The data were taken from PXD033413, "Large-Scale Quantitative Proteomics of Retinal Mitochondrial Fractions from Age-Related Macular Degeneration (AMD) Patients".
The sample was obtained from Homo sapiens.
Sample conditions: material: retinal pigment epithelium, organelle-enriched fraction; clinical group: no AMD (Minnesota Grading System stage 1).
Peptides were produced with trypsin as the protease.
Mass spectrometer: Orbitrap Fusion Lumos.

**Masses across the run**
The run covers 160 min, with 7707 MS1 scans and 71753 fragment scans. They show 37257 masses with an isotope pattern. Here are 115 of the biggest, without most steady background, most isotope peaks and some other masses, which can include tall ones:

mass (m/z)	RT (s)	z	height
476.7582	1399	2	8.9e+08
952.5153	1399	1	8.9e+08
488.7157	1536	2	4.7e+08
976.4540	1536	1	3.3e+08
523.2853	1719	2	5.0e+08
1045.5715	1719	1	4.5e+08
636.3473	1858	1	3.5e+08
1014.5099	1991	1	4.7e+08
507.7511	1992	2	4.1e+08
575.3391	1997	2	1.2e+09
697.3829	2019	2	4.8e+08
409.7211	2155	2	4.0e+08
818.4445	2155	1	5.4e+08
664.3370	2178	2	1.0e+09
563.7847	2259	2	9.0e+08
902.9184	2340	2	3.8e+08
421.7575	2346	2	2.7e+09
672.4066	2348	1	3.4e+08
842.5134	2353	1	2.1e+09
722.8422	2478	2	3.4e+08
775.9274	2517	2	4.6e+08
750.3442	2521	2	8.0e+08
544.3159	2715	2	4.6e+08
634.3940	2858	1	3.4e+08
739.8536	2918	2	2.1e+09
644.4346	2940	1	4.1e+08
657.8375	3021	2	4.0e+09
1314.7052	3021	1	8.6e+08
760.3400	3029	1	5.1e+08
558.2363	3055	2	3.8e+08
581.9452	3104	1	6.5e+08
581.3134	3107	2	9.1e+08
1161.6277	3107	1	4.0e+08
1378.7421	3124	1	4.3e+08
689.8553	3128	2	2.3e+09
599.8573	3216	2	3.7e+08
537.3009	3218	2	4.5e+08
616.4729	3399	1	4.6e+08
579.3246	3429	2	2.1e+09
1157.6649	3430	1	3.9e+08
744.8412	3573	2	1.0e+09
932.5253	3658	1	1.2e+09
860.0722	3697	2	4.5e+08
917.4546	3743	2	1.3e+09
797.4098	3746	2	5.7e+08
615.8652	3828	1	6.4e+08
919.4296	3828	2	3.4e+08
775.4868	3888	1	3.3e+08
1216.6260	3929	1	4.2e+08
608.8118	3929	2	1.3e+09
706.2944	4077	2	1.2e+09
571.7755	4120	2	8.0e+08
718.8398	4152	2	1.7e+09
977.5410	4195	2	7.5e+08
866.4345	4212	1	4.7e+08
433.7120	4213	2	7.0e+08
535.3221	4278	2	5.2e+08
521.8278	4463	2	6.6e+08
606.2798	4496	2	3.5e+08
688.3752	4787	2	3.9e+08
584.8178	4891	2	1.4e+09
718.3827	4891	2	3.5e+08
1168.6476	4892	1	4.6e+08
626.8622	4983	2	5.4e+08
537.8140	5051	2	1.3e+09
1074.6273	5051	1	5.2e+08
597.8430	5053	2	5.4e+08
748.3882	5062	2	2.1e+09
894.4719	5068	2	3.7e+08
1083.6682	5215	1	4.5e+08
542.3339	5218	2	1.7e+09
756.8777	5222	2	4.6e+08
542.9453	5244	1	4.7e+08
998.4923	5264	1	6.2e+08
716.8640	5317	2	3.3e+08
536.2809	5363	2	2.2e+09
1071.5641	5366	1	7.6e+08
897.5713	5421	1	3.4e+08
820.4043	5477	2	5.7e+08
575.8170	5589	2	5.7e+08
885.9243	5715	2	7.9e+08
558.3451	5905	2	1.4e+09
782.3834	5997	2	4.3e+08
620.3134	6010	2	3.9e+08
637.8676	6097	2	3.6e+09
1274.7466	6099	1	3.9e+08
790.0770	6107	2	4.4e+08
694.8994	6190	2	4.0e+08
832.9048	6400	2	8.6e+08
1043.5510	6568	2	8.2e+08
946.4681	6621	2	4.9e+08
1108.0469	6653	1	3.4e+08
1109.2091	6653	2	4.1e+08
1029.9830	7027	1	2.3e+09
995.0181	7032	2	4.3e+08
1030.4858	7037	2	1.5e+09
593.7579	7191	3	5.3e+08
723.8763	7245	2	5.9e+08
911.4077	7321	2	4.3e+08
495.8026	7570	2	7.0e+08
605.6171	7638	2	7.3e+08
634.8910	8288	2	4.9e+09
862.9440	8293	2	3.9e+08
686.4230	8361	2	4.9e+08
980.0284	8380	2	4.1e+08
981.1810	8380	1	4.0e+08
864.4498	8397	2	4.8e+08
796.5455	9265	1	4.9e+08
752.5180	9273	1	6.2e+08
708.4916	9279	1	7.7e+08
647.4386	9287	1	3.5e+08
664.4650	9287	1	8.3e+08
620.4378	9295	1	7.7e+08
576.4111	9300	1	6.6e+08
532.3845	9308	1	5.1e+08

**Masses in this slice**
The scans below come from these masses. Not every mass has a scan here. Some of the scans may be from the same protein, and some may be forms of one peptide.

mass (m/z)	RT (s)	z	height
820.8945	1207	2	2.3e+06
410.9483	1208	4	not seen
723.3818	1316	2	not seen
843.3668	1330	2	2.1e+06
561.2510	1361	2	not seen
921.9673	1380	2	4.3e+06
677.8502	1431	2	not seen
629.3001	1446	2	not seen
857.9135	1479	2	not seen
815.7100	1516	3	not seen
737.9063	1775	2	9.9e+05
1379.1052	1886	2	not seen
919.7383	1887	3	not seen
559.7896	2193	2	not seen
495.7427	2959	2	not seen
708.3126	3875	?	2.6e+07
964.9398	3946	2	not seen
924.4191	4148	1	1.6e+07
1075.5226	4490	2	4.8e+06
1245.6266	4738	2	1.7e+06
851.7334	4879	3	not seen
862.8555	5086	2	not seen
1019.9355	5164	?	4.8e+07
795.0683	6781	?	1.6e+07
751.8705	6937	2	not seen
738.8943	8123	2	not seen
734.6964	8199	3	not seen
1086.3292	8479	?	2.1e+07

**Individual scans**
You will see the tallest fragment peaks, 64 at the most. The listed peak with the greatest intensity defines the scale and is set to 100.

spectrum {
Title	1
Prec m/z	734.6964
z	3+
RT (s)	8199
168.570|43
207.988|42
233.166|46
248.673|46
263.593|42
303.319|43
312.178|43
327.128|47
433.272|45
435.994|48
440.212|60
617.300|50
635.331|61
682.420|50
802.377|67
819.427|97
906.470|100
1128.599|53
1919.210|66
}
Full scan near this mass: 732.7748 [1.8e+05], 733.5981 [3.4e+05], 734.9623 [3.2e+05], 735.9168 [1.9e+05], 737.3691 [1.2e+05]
ID: LC(+57.02)QSEALYAFLSPSPDYLK
Confidence in the match: 60%
Other possibilities: other - 40%
Peak labels: 635.33 is y5; 802.38 is b7; 819.43 is y7; 906.47 is y8

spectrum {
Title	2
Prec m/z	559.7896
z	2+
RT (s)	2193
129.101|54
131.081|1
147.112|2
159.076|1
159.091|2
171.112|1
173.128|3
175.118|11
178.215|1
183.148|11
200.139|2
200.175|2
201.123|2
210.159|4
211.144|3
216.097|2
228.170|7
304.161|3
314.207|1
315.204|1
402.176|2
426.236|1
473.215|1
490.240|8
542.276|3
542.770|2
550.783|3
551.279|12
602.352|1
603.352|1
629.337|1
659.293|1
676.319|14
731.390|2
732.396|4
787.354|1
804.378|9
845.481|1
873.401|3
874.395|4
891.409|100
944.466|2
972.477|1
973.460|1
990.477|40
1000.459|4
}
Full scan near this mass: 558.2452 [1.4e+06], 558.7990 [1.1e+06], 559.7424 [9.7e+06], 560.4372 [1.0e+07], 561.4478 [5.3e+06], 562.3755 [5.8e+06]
ID: KVSQWWER
Confidence in the match: 99%
Peak labels: 159.09 is Imm-W; 175.12 is y1; 200.18 is a2; 210.16 is b2-H2O; 211.14 is b2-NH3; 216.10 is int. SQ; 228.17 is b2; 304.16 is y2; 315.20 is b3; 402.18 is int. SQW; 426.24 is b4-NH3; 473.22 is y3-NH3; 490.24 is y3; 550.78 is p-H2O++; 551.28 is p-NH3++; 629.34 is b5; 659.29 is y4-NH3; 676.32 is y4; 787.35 is y5-NH3; 804.38 is y5; 873.40 is y6-H2O; 891.41 is y6; 944.47 is b7; 973.46 is y7-NH3; 990.48 is y7

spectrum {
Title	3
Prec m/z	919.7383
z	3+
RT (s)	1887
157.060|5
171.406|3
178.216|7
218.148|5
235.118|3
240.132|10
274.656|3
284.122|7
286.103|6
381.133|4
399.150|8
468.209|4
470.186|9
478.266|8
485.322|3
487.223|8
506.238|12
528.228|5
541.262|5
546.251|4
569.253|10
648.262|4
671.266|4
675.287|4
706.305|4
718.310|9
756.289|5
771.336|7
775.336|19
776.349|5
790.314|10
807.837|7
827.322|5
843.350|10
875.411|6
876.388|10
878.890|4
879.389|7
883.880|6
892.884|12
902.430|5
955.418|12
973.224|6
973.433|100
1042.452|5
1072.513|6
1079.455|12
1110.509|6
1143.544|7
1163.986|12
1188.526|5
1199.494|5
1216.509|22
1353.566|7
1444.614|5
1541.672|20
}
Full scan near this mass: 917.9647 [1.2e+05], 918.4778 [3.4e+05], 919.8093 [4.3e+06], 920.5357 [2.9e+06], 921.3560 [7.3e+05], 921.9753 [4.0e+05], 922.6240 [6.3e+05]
ID: SSEKNEDFAAHPGEDAVPTGPDC(+57.02)QAK
Confidence in the match: 99%
Peak labels: 157.06 is b2-H2O; 218.15 is y2; 235.12 is int. HP; 284.12 is int. PGE; 286.10 is b3-H2O; 399.15 is int. PGED; 468.21 is int. PTGPD; 470.19 is int. PGEDA; 487.22 is y9++; 506.24 is y4; 528.23 is b5-H2O; 546.25 is b5; 569.25 is int. PGEDAV; 675.29 is b6; 718.31 is y6; 771.34 is y15++; 775.34 is y7; 790.31 is b7; 807.84 is b15++; 843.35 is b16++; 875.41 is y17++; 876.39 is y8; 883.88 is b17-H2O++; 892.88 is b17++; 955.42 is y9-H2O; 973.43 is y9; 1072.51 is y10; 1079.46 is b10; 1143.54 is y11; 1188.53 is a11; 1199.49 is b11-NH3; 1216.51 is b11; 1353.57 is b13-NH3; 1444.61 is y14; 1541.67 is y15

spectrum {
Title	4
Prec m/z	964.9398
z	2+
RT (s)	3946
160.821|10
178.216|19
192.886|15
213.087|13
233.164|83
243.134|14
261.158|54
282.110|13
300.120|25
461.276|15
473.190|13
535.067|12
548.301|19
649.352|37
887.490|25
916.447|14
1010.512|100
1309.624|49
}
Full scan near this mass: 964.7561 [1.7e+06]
ID: FLEDDPSDPTYTSSLGGK
Confidence in the match: 90%
Peak labels: 213.09 is int. DP; 233.16 is a2; 243.13 is int. LE; 261.16 is b2; 300.12 is int. DPS; 461.28 is y5; 473.19 is int. LEDD; 548.30 is y6; 649.35 is y7; 1010.51 is y10; 1309.62 is y13

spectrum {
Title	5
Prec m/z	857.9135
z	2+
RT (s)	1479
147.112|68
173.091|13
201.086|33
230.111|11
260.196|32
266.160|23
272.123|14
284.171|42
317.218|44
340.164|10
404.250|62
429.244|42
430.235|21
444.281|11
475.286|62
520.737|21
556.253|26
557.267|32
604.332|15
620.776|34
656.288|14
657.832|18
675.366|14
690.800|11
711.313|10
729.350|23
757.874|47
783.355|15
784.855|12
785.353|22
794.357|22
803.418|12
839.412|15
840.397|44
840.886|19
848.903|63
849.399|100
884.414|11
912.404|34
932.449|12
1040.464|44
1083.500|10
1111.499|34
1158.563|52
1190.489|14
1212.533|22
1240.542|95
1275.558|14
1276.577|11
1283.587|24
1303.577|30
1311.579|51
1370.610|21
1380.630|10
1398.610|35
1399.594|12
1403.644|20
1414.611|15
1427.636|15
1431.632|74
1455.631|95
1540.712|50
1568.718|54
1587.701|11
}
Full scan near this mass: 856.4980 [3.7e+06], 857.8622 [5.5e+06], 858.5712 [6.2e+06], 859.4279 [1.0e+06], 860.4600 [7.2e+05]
ID: AEAERPEEQAEASGLK
Confidence in the match: 99%
Peak labels: 147.11 is y1; 173.09 is a2; 201.09 is b2; 260.20 is y2; 272.12 is b3; 317.22 is y3; 404.25 is y4; 475.29 is y5; 520.74 is b9++; 556.25 is b10++; 557.27 is b5; 604.33 is y6; 620.78 is b11++; 656.29 is b12++; 657.83 is y12++; 675.37 is y7; 690.80 is b13-H2O++; 757.87 is y14++; 783.36 is b7; 784.86 is b15++; 785.35 is b15++ 13C; 803.42 is y8; 848.90 is p-H2O++; 849.40 is p-NH3++; 884.41 is a8; 912.40 is b8; 1040.46 is b9; 1083.50 is a10; 1111.50 is b10; 1158.56 is y11; 1240.54 is b11; 1283.59 is a12; 1311.58 is b12; 1370.61 is a13; 1398.61 is b13; 1427.64 is a14; 1455.63 is b14; 1540.71 is a15; 1568.72 is b15

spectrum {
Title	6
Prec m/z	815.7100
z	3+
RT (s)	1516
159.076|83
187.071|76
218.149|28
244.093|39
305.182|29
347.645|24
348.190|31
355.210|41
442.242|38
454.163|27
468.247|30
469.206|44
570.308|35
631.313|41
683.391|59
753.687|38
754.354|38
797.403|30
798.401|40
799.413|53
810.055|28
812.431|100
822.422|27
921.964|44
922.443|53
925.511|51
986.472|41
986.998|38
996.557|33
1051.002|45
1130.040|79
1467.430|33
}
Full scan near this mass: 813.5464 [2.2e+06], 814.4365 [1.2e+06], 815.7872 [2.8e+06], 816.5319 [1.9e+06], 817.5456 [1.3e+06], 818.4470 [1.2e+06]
ID: GEGTEEAEC(+57.02)KKDDALELQSHAK
Confidence in the match: 99%
Peak labels: 159.08 is a2; 187.07 is b2; 218.15 is y2; 244.09 is b3; 355.21 is y3; 442.24 is y4; 570.31 is y5; 683.39 is y6; 812.43 is y7; 921.96 is y16++; 925.51 is y8; 986.47 is y17++; 996.56 is y9; 1051.00 is y18++; 1130.04 is y20++

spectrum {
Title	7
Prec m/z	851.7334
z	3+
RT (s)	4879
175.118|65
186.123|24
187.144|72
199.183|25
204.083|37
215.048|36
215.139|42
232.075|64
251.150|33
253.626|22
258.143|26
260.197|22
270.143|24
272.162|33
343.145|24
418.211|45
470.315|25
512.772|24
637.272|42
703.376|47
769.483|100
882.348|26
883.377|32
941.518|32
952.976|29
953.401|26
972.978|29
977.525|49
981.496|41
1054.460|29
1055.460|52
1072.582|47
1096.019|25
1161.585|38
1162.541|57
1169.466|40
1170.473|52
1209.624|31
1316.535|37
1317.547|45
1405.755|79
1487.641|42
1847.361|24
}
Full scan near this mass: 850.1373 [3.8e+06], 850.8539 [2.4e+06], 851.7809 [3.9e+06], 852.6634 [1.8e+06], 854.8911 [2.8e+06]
ID: AC(+57.02)C(+57.02)SLGGEQGQPVHMGDPELLGIK
Confidence in the match: 90%
Peak labels: 204.08 is a2; 232.08 is b2; 258.14 is int. SLG; 260.20 is y2; 637.27 is int. PVHMGD; 703.38 is y13++; 769.48 is y7; 941.52 is y9; 952.98 is y18++; 972.98 is y19-NH3++; 981.50 is y19++; 1072.58 is y10; 1161.59 is y22++; 1209.62 is y11; 1405.76 is y13

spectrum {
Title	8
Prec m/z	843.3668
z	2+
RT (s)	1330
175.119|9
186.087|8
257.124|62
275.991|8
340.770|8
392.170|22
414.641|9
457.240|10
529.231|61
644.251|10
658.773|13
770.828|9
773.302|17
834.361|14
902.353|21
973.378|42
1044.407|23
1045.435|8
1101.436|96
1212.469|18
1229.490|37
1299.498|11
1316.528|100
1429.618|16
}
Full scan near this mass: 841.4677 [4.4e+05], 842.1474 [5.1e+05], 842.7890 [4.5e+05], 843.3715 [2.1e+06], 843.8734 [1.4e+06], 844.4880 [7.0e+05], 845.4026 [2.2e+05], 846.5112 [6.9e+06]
ID: AGQLSQGAAEEDHGC(+57.02)R
Confidence in the match: 99%
Peak labels: 175.12 is y1; 186.09 is int. GQ; 257.12 is b3; 392.17 is y3; 457.24 is b5; 529.23 is y4; 644.25 is y5; 658.77 is y12++; 770.83 is y14-NH3++; 773.30 is y6; 834.36 is p-H2O++; 902.35 is y7; 973.38 is y8; 1044.41 is y9; 1101.44 is y10; 1212.47 is y11-NH3; 1229.49 is y11; 1299.50 is y12-NH3; 1316.53 is y12; 1429.62 is y13

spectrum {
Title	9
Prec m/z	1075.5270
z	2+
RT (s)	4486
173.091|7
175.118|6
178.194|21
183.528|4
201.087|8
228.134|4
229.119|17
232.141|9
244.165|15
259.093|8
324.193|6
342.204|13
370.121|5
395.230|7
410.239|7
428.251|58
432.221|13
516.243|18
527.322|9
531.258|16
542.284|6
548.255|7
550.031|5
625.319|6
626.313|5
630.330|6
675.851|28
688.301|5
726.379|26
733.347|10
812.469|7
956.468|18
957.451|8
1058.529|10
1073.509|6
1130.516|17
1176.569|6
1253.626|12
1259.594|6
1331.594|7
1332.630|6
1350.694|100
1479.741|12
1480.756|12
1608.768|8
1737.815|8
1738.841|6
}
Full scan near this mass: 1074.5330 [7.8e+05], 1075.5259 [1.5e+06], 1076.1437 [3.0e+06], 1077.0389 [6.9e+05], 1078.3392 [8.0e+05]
ID: EVIAEEEPPTVTEPLPEN(+0.98)R
Confidence in the match: 95%
Peak labels: 173.09 is int. AE-CO; 175.12 is y1; 201.09 is int. AE; 229.12 is b2; 259.09 is int. EE; 324.19 is b3-H2O; 342.20 is b3; 395.23 is b4-H2O; 516.24 is y4; 542.28 is b5; 625.32 is int. PPTVTE; 675.85 is y12++; 726.38 is y6; 956.47 is y8; 1176.57 is b11-H2O; 1350.69 is y12; 1479.74 is y13; 1480.76 is y13 13C; 1608.77 is y14; 1737.82 is y15

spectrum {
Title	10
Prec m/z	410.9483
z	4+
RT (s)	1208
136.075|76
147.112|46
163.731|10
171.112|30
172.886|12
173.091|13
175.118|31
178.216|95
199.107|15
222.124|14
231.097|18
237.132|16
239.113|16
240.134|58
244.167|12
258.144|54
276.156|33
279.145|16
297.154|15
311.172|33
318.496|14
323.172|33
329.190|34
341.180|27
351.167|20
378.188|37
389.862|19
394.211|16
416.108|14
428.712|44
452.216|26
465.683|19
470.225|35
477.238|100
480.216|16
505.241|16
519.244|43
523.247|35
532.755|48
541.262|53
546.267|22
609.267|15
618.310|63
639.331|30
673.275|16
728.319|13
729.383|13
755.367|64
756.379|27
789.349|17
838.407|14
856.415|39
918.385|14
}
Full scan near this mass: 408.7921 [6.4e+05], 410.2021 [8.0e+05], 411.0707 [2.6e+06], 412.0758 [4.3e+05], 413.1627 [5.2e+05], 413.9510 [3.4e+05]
ID: EKTEAEPTHVNEEK
Confidence in the match: 99%
Peak labels: 147.11 is y1; 171.11 is int. PT-CO; 199.11 is int. PT; 231.10 is int. TE; 239.11 is int. TH; 240.13 is b2-H2O; 258.14 is b2; 276.16 is y2; 318.50 is y8+++; 341.18 is b3-H2O; 378.19 is y6++; 428.71 is y7++; 470.23 is b4-H2O; 477.24 is y8++; 519.24 is y4; 532.76 is y9-H2O++; 541.26 is b5-H2O; 618.31 is y5; 755.37 is y6; 756.38 is y13++; 838.41 is y7-H2O; 856.42 is y7

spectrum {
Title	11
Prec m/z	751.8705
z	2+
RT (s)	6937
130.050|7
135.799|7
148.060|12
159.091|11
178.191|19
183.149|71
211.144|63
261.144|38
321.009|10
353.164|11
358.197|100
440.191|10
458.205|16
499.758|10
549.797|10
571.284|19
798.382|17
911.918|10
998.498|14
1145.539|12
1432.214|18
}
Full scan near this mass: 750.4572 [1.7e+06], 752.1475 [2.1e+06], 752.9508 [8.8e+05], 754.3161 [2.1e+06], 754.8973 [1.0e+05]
ID: SPSWISASVTEPLE
Confidence in the match: 90%
Peak labels: 130.05 is y1-H2O; 148.06 is y1; 159.09 is Imm-W; 183.15 is int. PL-CO; 211.14 is int. PL; 261.14 is y2; 358.20 is y3; 440.19 is b4-H2O; 458.21 is b4; 571.28 is b5; 798.38 is b8-H2O; 998.50 is b10-H2O; 1145.54 is b11

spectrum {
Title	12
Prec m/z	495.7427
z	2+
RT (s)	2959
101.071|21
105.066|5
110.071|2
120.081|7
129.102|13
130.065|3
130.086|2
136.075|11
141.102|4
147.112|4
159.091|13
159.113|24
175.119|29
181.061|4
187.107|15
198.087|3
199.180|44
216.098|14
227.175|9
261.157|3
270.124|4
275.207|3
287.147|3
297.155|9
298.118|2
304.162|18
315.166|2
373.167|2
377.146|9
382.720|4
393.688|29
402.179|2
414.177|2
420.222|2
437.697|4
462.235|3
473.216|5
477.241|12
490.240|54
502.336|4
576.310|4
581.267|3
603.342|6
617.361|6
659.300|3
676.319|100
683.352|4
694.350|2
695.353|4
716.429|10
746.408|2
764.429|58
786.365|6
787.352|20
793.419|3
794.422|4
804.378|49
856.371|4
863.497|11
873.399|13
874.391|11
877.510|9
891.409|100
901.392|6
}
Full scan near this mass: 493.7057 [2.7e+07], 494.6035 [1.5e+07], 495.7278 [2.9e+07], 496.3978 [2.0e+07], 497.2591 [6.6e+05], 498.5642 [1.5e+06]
Against scan 2, the neutral mass is about 128.09 Da lighter. Recurring here: scan 2's y1, y2, y3, y4, y5 and y6. Shifted by that mass: that scan's b3 to 187.11 (b2 here).
ID: VSQWWER
Confidence in the match: 99%
Peak labels: 101.07 is Imm-Q; 159.09 is Imm-W; 159.11 is a2; 175.12 is y1; 187.11 is b2; 198.09 is int. SQ-H2O; 216.10 is int. SQ; 297.16 is b3-H2O; 304.16 is y2; 315.17 is b3; 373.17 is int. WW; 393.69 is y5-H2O++; 402.18 is int. SQW; 437.70 is y6-NH3++; 473.22 is y3-NH3; 490.24 is y3; 676.32 is y4; 786.37 is y5-H2O; 787.35 is y5-NH3; 804.38 is y5; 873.40 is y6-H2O; 874.39 is y6-NH3; 891.41 is y6

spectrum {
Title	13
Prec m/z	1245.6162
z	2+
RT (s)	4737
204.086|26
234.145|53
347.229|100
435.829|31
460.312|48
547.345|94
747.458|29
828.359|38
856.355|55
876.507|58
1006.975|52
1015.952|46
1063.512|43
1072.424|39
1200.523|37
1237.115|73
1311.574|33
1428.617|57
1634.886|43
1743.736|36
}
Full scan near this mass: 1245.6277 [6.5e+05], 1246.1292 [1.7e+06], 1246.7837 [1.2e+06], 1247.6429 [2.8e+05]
ID: MEDTLEHTDKEVSVETVSILSK
Confidence in the match: 90%
Peak labels: 234.15 is y2; 347.23 is y3; 460.31 is y4; 547.35 is y5; 747.46 is y7; 828.36 is a7; 856.36 is b7; 876.51 is y8; 1015.95 is b18++; 1063.51 is b19-H2O++; 1072.42 is b9; 1200.52 is b10; 1237.12 is p-NH3++; 1428.62 is b12; 1634.89 is y15

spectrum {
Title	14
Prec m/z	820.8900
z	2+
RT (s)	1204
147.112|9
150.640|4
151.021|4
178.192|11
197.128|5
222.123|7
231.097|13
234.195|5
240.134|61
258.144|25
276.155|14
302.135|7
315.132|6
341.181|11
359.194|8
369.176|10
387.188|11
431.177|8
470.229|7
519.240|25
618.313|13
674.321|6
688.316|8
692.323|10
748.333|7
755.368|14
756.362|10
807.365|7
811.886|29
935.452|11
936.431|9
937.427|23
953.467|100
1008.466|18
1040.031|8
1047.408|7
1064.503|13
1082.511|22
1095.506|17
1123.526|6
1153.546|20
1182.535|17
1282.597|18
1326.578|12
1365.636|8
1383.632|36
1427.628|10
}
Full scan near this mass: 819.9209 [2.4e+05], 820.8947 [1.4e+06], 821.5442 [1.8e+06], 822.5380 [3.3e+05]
Same neutral mass as scan 10, in a different charge state and at about the same time. Recurring here: that scan's b2, y1, y2, y4, y5, y6 and y13++.
ID: EKTEAEPTHVNEEK
Confidence in the match: 99%
Peak labels: 147.11 is y1; 231.10 is int. TE; 240.13 is b2-H2O; 258.14 is b2; 276.16 is y2; 302.14 is int. TEA; 341.18 is b3-H2O; 359.19 is b3; 387.19 is y3-H2O; 431.18 is int. TEAE; 470.23 is b4-H2O; 519.24 is y4; 618.31 is y5; 674.32 is b12-H2O++; 688.32 is b6; 692.32 is y12++; 755.37 is y6; 756.36 is y13++; 811.89 is p-H2O++; 935.45 is y8-H2O; 936.43 is y8-NH3; 953.47 is y8; 1064.50 is y9-H2O; 1082.51 is y9; 1153.55 is y10; 1282.60 is y11; 1365.64 is b12; 1383.63 is y12

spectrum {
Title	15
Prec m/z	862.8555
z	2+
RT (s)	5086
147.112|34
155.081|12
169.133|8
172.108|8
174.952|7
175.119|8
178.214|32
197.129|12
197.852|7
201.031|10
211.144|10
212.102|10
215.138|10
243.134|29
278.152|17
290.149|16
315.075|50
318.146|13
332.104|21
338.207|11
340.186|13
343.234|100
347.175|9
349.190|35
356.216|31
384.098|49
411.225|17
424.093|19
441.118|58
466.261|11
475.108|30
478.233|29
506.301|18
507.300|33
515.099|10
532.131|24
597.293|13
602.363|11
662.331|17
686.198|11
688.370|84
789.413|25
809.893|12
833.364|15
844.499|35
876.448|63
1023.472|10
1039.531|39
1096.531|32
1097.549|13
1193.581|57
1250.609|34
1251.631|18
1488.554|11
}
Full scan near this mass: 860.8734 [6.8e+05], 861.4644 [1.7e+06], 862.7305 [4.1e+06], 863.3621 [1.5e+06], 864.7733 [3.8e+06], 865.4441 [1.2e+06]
ID: C(+39.99)GNC(+57.02)GPGYSTPLEAMK
Confidence in the match: 75%
Other possibilities: other - 25%
Peak labels: 147.11 is y1; 155.08 is int. GP; 201.03 is b2; 211.14 is int. PL; 212.10 is int. GPG; 215.14 is int. LE-CO; 243.13 is int. LE; 278.15 is y2; 315.08 is b3; 318.15 is int. PGY; 332.10 is int. GNC(+57.02); 340.19 is int. PLE; 349.19 is y3; 411.23 is int. PLEA; 475.11 is b4; 478.23 is y4; 515.10 is b5-NH3; 532.13 is b5; 597.29 is y11++; 686.20 is b7; 688.37 is y6; 789.41 is y7; 876.45 is y8; 1096.53 is y10; 1193.58 is y11; 1250.61 is y12

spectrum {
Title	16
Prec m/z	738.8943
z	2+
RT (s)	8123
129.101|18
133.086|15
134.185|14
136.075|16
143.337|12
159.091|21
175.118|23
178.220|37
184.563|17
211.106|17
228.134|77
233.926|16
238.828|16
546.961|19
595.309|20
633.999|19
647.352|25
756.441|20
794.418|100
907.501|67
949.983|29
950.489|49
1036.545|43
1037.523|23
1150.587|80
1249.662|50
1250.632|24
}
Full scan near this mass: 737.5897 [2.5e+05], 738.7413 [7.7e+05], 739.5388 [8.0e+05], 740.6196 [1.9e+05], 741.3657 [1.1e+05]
ID: INVNEIFYD(-18.01)LVR
Confidence in the match: 85%
Other possibilities: other - 15%
Peak labels: 136.08 is Imm-Y; 175.12 is y1; 211.11 is b2-NH3; 228.13 is b2; 647.35 is y5; 794.42 is y6; 907.50 is y7; 1036.55 is y8; 1150.59 is y9; 1249.66 is y10

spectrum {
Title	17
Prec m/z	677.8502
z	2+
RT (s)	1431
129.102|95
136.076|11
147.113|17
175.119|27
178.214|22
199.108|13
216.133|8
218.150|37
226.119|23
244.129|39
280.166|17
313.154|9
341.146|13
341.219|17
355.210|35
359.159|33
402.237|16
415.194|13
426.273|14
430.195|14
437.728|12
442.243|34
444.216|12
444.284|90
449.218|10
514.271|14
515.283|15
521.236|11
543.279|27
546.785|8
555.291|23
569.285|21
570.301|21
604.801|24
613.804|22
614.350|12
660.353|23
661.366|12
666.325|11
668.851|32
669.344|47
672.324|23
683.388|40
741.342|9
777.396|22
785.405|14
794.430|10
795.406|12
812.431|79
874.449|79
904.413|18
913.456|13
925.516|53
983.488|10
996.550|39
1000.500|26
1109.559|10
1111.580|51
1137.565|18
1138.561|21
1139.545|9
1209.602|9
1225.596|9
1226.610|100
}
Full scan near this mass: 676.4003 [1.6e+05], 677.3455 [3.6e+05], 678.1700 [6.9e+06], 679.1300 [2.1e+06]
Against scan 6, the neutral mass is about 1090.42 Da lighter. The peaks in common include that scan's y2, y3, y4, y5, y6, y7, y8 and y9.
ID: KDDALELQSHAK
Confidence in the match: 99%
Peak labels: 129.10 is y1-H2O; 147.11 is y1; 216.13 is a2; 218.15 is y2; 226.12 is b2-H2O; 244.13 is b2; 341.15 is b3-H2O; 355.21 is y3; 359.16 is b3; 430.20 is b4; 442.24 is y4; 515.28 is a5; 543.28 is b5; 569.29 is b10++; 570.30 is y5; 604.80 is b11++; 613.80 is y11++; 668.85 is p-H2O++; 669.34 is p-NH3++; 672.32 is b6; 683.39 is y6; 785.41 is b7; 794.43 is y7-H2O; 795.41 is y7-NH3; 812.43 is y7; 913.46 is b8; 925.52 is y8; 996.55 is y9; 1000.50 is b9; 1109.56 is a10; 1111.58 is y10; 1137.57 is b10; 1138.56 is b10 13C; 1226.61 is y11

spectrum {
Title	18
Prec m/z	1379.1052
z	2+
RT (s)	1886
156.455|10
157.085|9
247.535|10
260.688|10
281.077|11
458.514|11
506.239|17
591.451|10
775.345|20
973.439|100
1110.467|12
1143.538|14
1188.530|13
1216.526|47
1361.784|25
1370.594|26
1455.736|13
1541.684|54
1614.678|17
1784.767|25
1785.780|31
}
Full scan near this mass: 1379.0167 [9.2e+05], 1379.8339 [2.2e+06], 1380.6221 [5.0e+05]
Same neutral mass as scan 3, at another charge and at about the same time. Recurring here: that scan's b11, y4, y7, y9, y11 and y15.
ID: SSEKNEDFAAHPGEDAVPTGPDC(+57.02)QAK
Confidence in the match: 60%
Other possibilities: other - 40%
Peak labels: 506.24 is y4; 775.35 is y7; 973.44 is y9; 1143.54 is y11; 1188.53 is a11; 1216.53 is b11; 1370.59 is b13; 1541.68 is y15; 1614.68 is b15; 1784.77 is b17; 1785.78 is b17 13C

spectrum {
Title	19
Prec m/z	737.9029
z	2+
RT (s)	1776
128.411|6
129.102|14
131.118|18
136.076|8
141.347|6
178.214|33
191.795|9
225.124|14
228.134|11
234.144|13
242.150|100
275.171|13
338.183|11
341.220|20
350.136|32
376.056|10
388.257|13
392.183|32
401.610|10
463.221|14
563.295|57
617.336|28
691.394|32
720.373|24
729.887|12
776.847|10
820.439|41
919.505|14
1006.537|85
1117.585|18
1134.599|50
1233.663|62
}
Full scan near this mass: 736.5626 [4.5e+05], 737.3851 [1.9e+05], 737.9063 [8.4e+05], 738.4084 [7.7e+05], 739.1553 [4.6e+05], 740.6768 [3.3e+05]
ID: LQVQSVEKPQYR
Confidence in the match: 99%
Peak labels: 136.08 is Imm-Y; 225.12 is b2-NH3; 228.13 is int. QV; 242.15 is b2; 338.18 is y2; 341.22 is b3; 563.30 is y4; 617.34 is y10++; 691.39 is y5; 820.44 is y6; 919.51 is y7; 1006.54 is y8; 1134.60 is y9; 1233.66 is y10

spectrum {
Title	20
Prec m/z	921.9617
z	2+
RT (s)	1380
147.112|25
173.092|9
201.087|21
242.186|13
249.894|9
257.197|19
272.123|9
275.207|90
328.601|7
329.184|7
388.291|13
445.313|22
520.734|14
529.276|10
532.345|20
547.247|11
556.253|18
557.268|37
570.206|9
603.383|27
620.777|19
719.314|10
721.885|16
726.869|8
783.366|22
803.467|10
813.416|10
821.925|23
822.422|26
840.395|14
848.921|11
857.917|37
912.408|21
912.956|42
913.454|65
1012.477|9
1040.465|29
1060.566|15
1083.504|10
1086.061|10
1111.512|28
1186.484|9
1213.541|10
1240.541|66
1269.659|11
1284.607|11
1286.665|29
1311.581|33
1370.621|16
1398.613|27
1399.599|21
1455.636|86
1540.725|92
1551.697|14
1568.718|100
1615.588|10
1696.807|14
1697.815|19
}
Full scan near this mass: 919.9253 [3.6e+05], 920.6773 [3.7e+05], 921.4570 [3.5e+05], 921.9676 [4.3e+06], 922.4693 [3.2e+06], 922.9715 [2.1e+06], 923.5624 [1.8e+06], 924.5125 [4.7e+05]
Against scan 5, the neutral mass is about 128.10 Da heavier. Shared peaks include scan 5's b10++, b11, b11++, b12, b13, b14, b15 and y1. Moved by the same mass, divided by the ion's charge: scan 5's b15++ to 848.92 (b16++ here), y2 to 388.29 (y3 here), y3 to 445.31 (y4 here), y4 to 532.35 (y5 here), y5 to 603.38 (y6 here).
ID: AEAERPEEQAEASGLKK
Confidence in the match: 99%
Peak labels: 147.11 is y1; 173.09 is a2; 201.09 is b2; 242.19 is int. LK; 257.20 is y2-H2O; 272.12 is b3; 275.21 is y2; 329.18 is int. ASGL; 388.29 is y3; 445.31 is y4; 520.73 is b9++; 529.28 is a5; 532.35 is y5; 547.25 is b10-H2O++; 556.25 is b10++; 557.27 is b5; 603.38 is y6; 620.78 is b11++; 719.31 is b14-H2O++; 721.89 is y13++; 783.37 is b7; 803.47 is y8; 813.42 is y15-NH3++; 821.93 is y15++; 822.42 is y15++ 13C; 840.40 is b16-NH3++; 848.92 is b16++; 912.41 is b8; 912.96 is p-H2O++; 913.45 is p-NH3++; 1012.48 is a9; 1040.47 is b9; 1060.57 is y10; 1083.50 is a10; 1111.51 is b10; 1240.54 is b11; 1286.67 is y12; 1311.58 is b12; 1370.62 is a13; 1398.61 is b13; 1455.64 is b14; 1540.73 is a15; 1551.70 is b15-NH3; 1568.72 is b15; 1696.81 is b16; 1697.82 is b16 13C

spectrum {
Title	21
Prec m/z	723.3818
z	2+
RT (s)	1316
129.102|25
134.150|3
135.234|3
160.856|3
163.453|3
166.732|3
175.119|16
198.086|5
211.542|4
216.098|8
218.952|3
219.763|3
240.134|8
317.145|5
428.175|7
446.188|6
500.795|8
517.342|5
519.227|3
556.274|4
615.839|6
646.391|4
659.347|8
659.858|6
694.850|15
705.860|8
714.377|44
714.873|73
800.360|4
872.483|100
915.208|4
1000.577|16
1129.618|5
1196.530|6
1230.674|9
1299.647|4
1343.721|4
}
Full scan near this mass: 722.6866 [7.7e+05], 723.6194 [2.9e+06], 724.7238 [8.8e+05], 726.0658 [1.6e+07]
ID: QSTEKPEETLKR
Confidence in the match: 99%
Peak labels: 175.12 is y1; 198.09 is b2-H2O; 216.10 is b2; 317.15 is b3; 428.18 is b4-H2O; 446.19 is b4; 500.80 is y8++; 517.34 is y4; 556.27 is b5-H2O; 615.84 is y10++; 646.39 is y5; 659.35 is y11++; 714.38 is p-H2O++; 714.87 is p-NH3++; 872.48 is y7; 1000.58 is y8; 1129.62 is y9; 1230.67 is y10

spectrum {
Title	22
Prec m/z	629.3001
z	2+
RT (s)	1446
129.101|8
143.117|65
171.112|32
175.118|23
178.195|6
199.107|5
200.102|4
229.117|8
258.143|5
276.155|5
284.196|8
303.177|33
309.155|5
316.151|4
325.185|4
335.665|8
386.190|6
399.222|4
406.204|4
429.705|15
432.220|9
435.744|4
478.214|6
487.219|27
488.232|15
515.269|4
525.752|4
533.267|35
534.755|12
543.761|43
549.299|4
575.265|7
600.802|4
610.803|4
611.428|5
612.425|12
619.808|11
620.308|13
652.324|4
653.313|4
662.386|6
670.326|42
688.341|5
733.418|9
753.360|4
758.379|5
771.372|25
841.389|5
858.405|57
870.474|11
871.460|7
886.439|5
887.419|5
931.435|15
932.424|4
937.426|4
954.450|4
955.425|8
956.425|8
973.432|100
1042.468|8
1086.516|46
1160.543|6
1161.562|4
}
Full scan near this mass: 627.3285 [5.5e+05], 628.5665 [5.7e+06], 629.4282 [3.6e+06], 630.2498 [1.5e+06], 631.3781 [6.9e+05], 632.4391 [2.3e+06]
ID: PTQGADLSPDEK
Confidence in the match: 90%
Peak labels: 129.10 is y1-H2O; 171.11 is a2; 199.11 is b2; 258.14 is y2-H2O; 276.16 is y2; 309.16 is b3-H2O; 488.23 is y4; 575.27 is y5; 931.44 is y9; 1042.47 is y10-NH3; 1160.54 is y11

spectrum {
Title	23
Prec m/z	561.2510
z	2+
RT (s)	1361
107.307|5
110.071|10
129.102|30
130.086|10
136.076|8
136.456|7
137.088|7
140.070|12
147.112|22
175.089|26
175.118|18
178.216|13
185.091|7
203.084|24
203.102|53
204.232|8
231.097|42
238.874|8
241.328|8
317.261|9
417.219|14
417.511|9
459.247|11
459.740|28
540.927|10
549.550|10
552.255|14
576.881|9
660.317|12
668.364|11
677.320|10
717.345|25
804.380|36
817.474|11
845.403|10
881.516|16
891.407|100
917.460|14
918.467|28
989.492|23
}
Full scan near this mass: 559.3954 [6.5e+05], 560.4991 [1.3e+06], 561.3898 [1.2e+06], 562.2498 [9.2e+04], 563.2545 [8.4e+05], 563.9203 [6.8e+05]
ID: TESSGGWQNR
Confidence in the match: 99%
Peak labels: 175.12 is y1; 203.10 is a2; 231.10 is b2; 417.22 is y3; 660.32 is y5; 717.35 is y6; 804.38 is y7; 891.41 is y8

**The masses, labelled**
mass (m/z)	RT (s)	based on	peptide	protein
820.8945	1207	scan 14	EKTEAEPTHVNEEK	AKAP12
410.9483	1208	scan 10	EKTEAEPTHVNEEK	AKAP12
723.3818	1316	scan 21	QSTEKPEETLKR	AKAP12
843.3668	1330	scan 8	AGQLSQGAAEEDHGC(+57.02)R	MRC2
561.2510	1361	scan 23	TESSGGWQNR	MRC2
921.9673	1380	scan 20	AEAERPEEQAEASGLKK	AKAP12
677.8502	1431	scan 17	KDDALELQSHAK	AKAP12
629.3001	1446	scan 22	PTQGADLSPDEK	AKAP12
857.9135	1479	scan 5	AEAERPEEQAEASGLK	AKAP12
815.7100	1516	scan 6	GEGTEEAEC(+57.02)KKDDALELQSHAK	AKAP12
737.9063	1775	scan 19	LQVQSVEKPQYR	SLC25A29
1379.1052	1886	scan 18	SSEKNEDFAAHPGEDAVPTGPDC(+57.02)QAK (uncertain)	AKAP12, if the peptide is right
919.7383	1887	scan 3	SSEKNEDFAAHPGEDAVPTGPDC(+57.02)QAK	AKAP12
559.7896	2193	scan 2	KVSQWWER	HACD3
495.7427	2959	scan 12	VSQWWER	HACD3
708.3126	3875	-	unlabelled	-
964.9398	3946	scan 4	FLEDDPSDPTYTSSLGGK	EPHB3
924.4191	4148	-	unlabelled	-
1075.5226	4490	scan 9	EVIAEEEPPTVTEPLPEN(+0.98)R	AKAP12
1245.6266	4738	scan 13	MEDTLEHTDKEVSVETVSILSK	AKAP12
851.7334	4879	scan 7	AC(+57.02)C(+57.02)SLGGEQGQPVHMGDPELLGIK	DGLUCY
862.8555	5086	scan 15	C(+39.99)GNC(+57.02)GPGYSTPLEAMK (uncertain)	SELENBP1, if the peptide is right
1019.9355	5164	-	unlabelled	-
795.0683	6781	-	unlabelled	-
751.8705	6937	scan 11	SPSWISASVTEPLE	AKAP12
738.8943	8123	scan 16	INVNEIFYD(-18.01)LVR	RAP1A (or a close relative)
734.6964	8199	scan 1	LC(+57.02)QSEALYAFLSPSPDYLK (uncertain)	SNX25, if the peptide is right
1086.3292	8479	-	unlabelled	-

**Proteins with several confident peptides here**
- Scans 2 and 12: 2 peptides of Very-long-chain (3R)-3-hydroxyacyl-CoA dehydratase 3 (HACD3, Q9P035). These scans cover residues 85-92 of its 362 residues.
- Scans 3, 5, 6, 9, 10, 11, 13, 14, 17, 20, 21 and 22: 11 peptides of A-kinase anchor protein 12 (AKAP12, Q02952). These scans cover residues 234-245, 476-487, 910-923, 940-958, 1072-1088, 1239-1260, 1306-1327, 1344-1357 and 1457-1482 of its 1782 residues. Scan 18 may belong here too.
- Scans 8 and 23: 2 peptides of C-type mannose receptor 2 (MRC2, Q9UBG0). These scans cover residues 340-349 and 507-522 of its 1479 residues.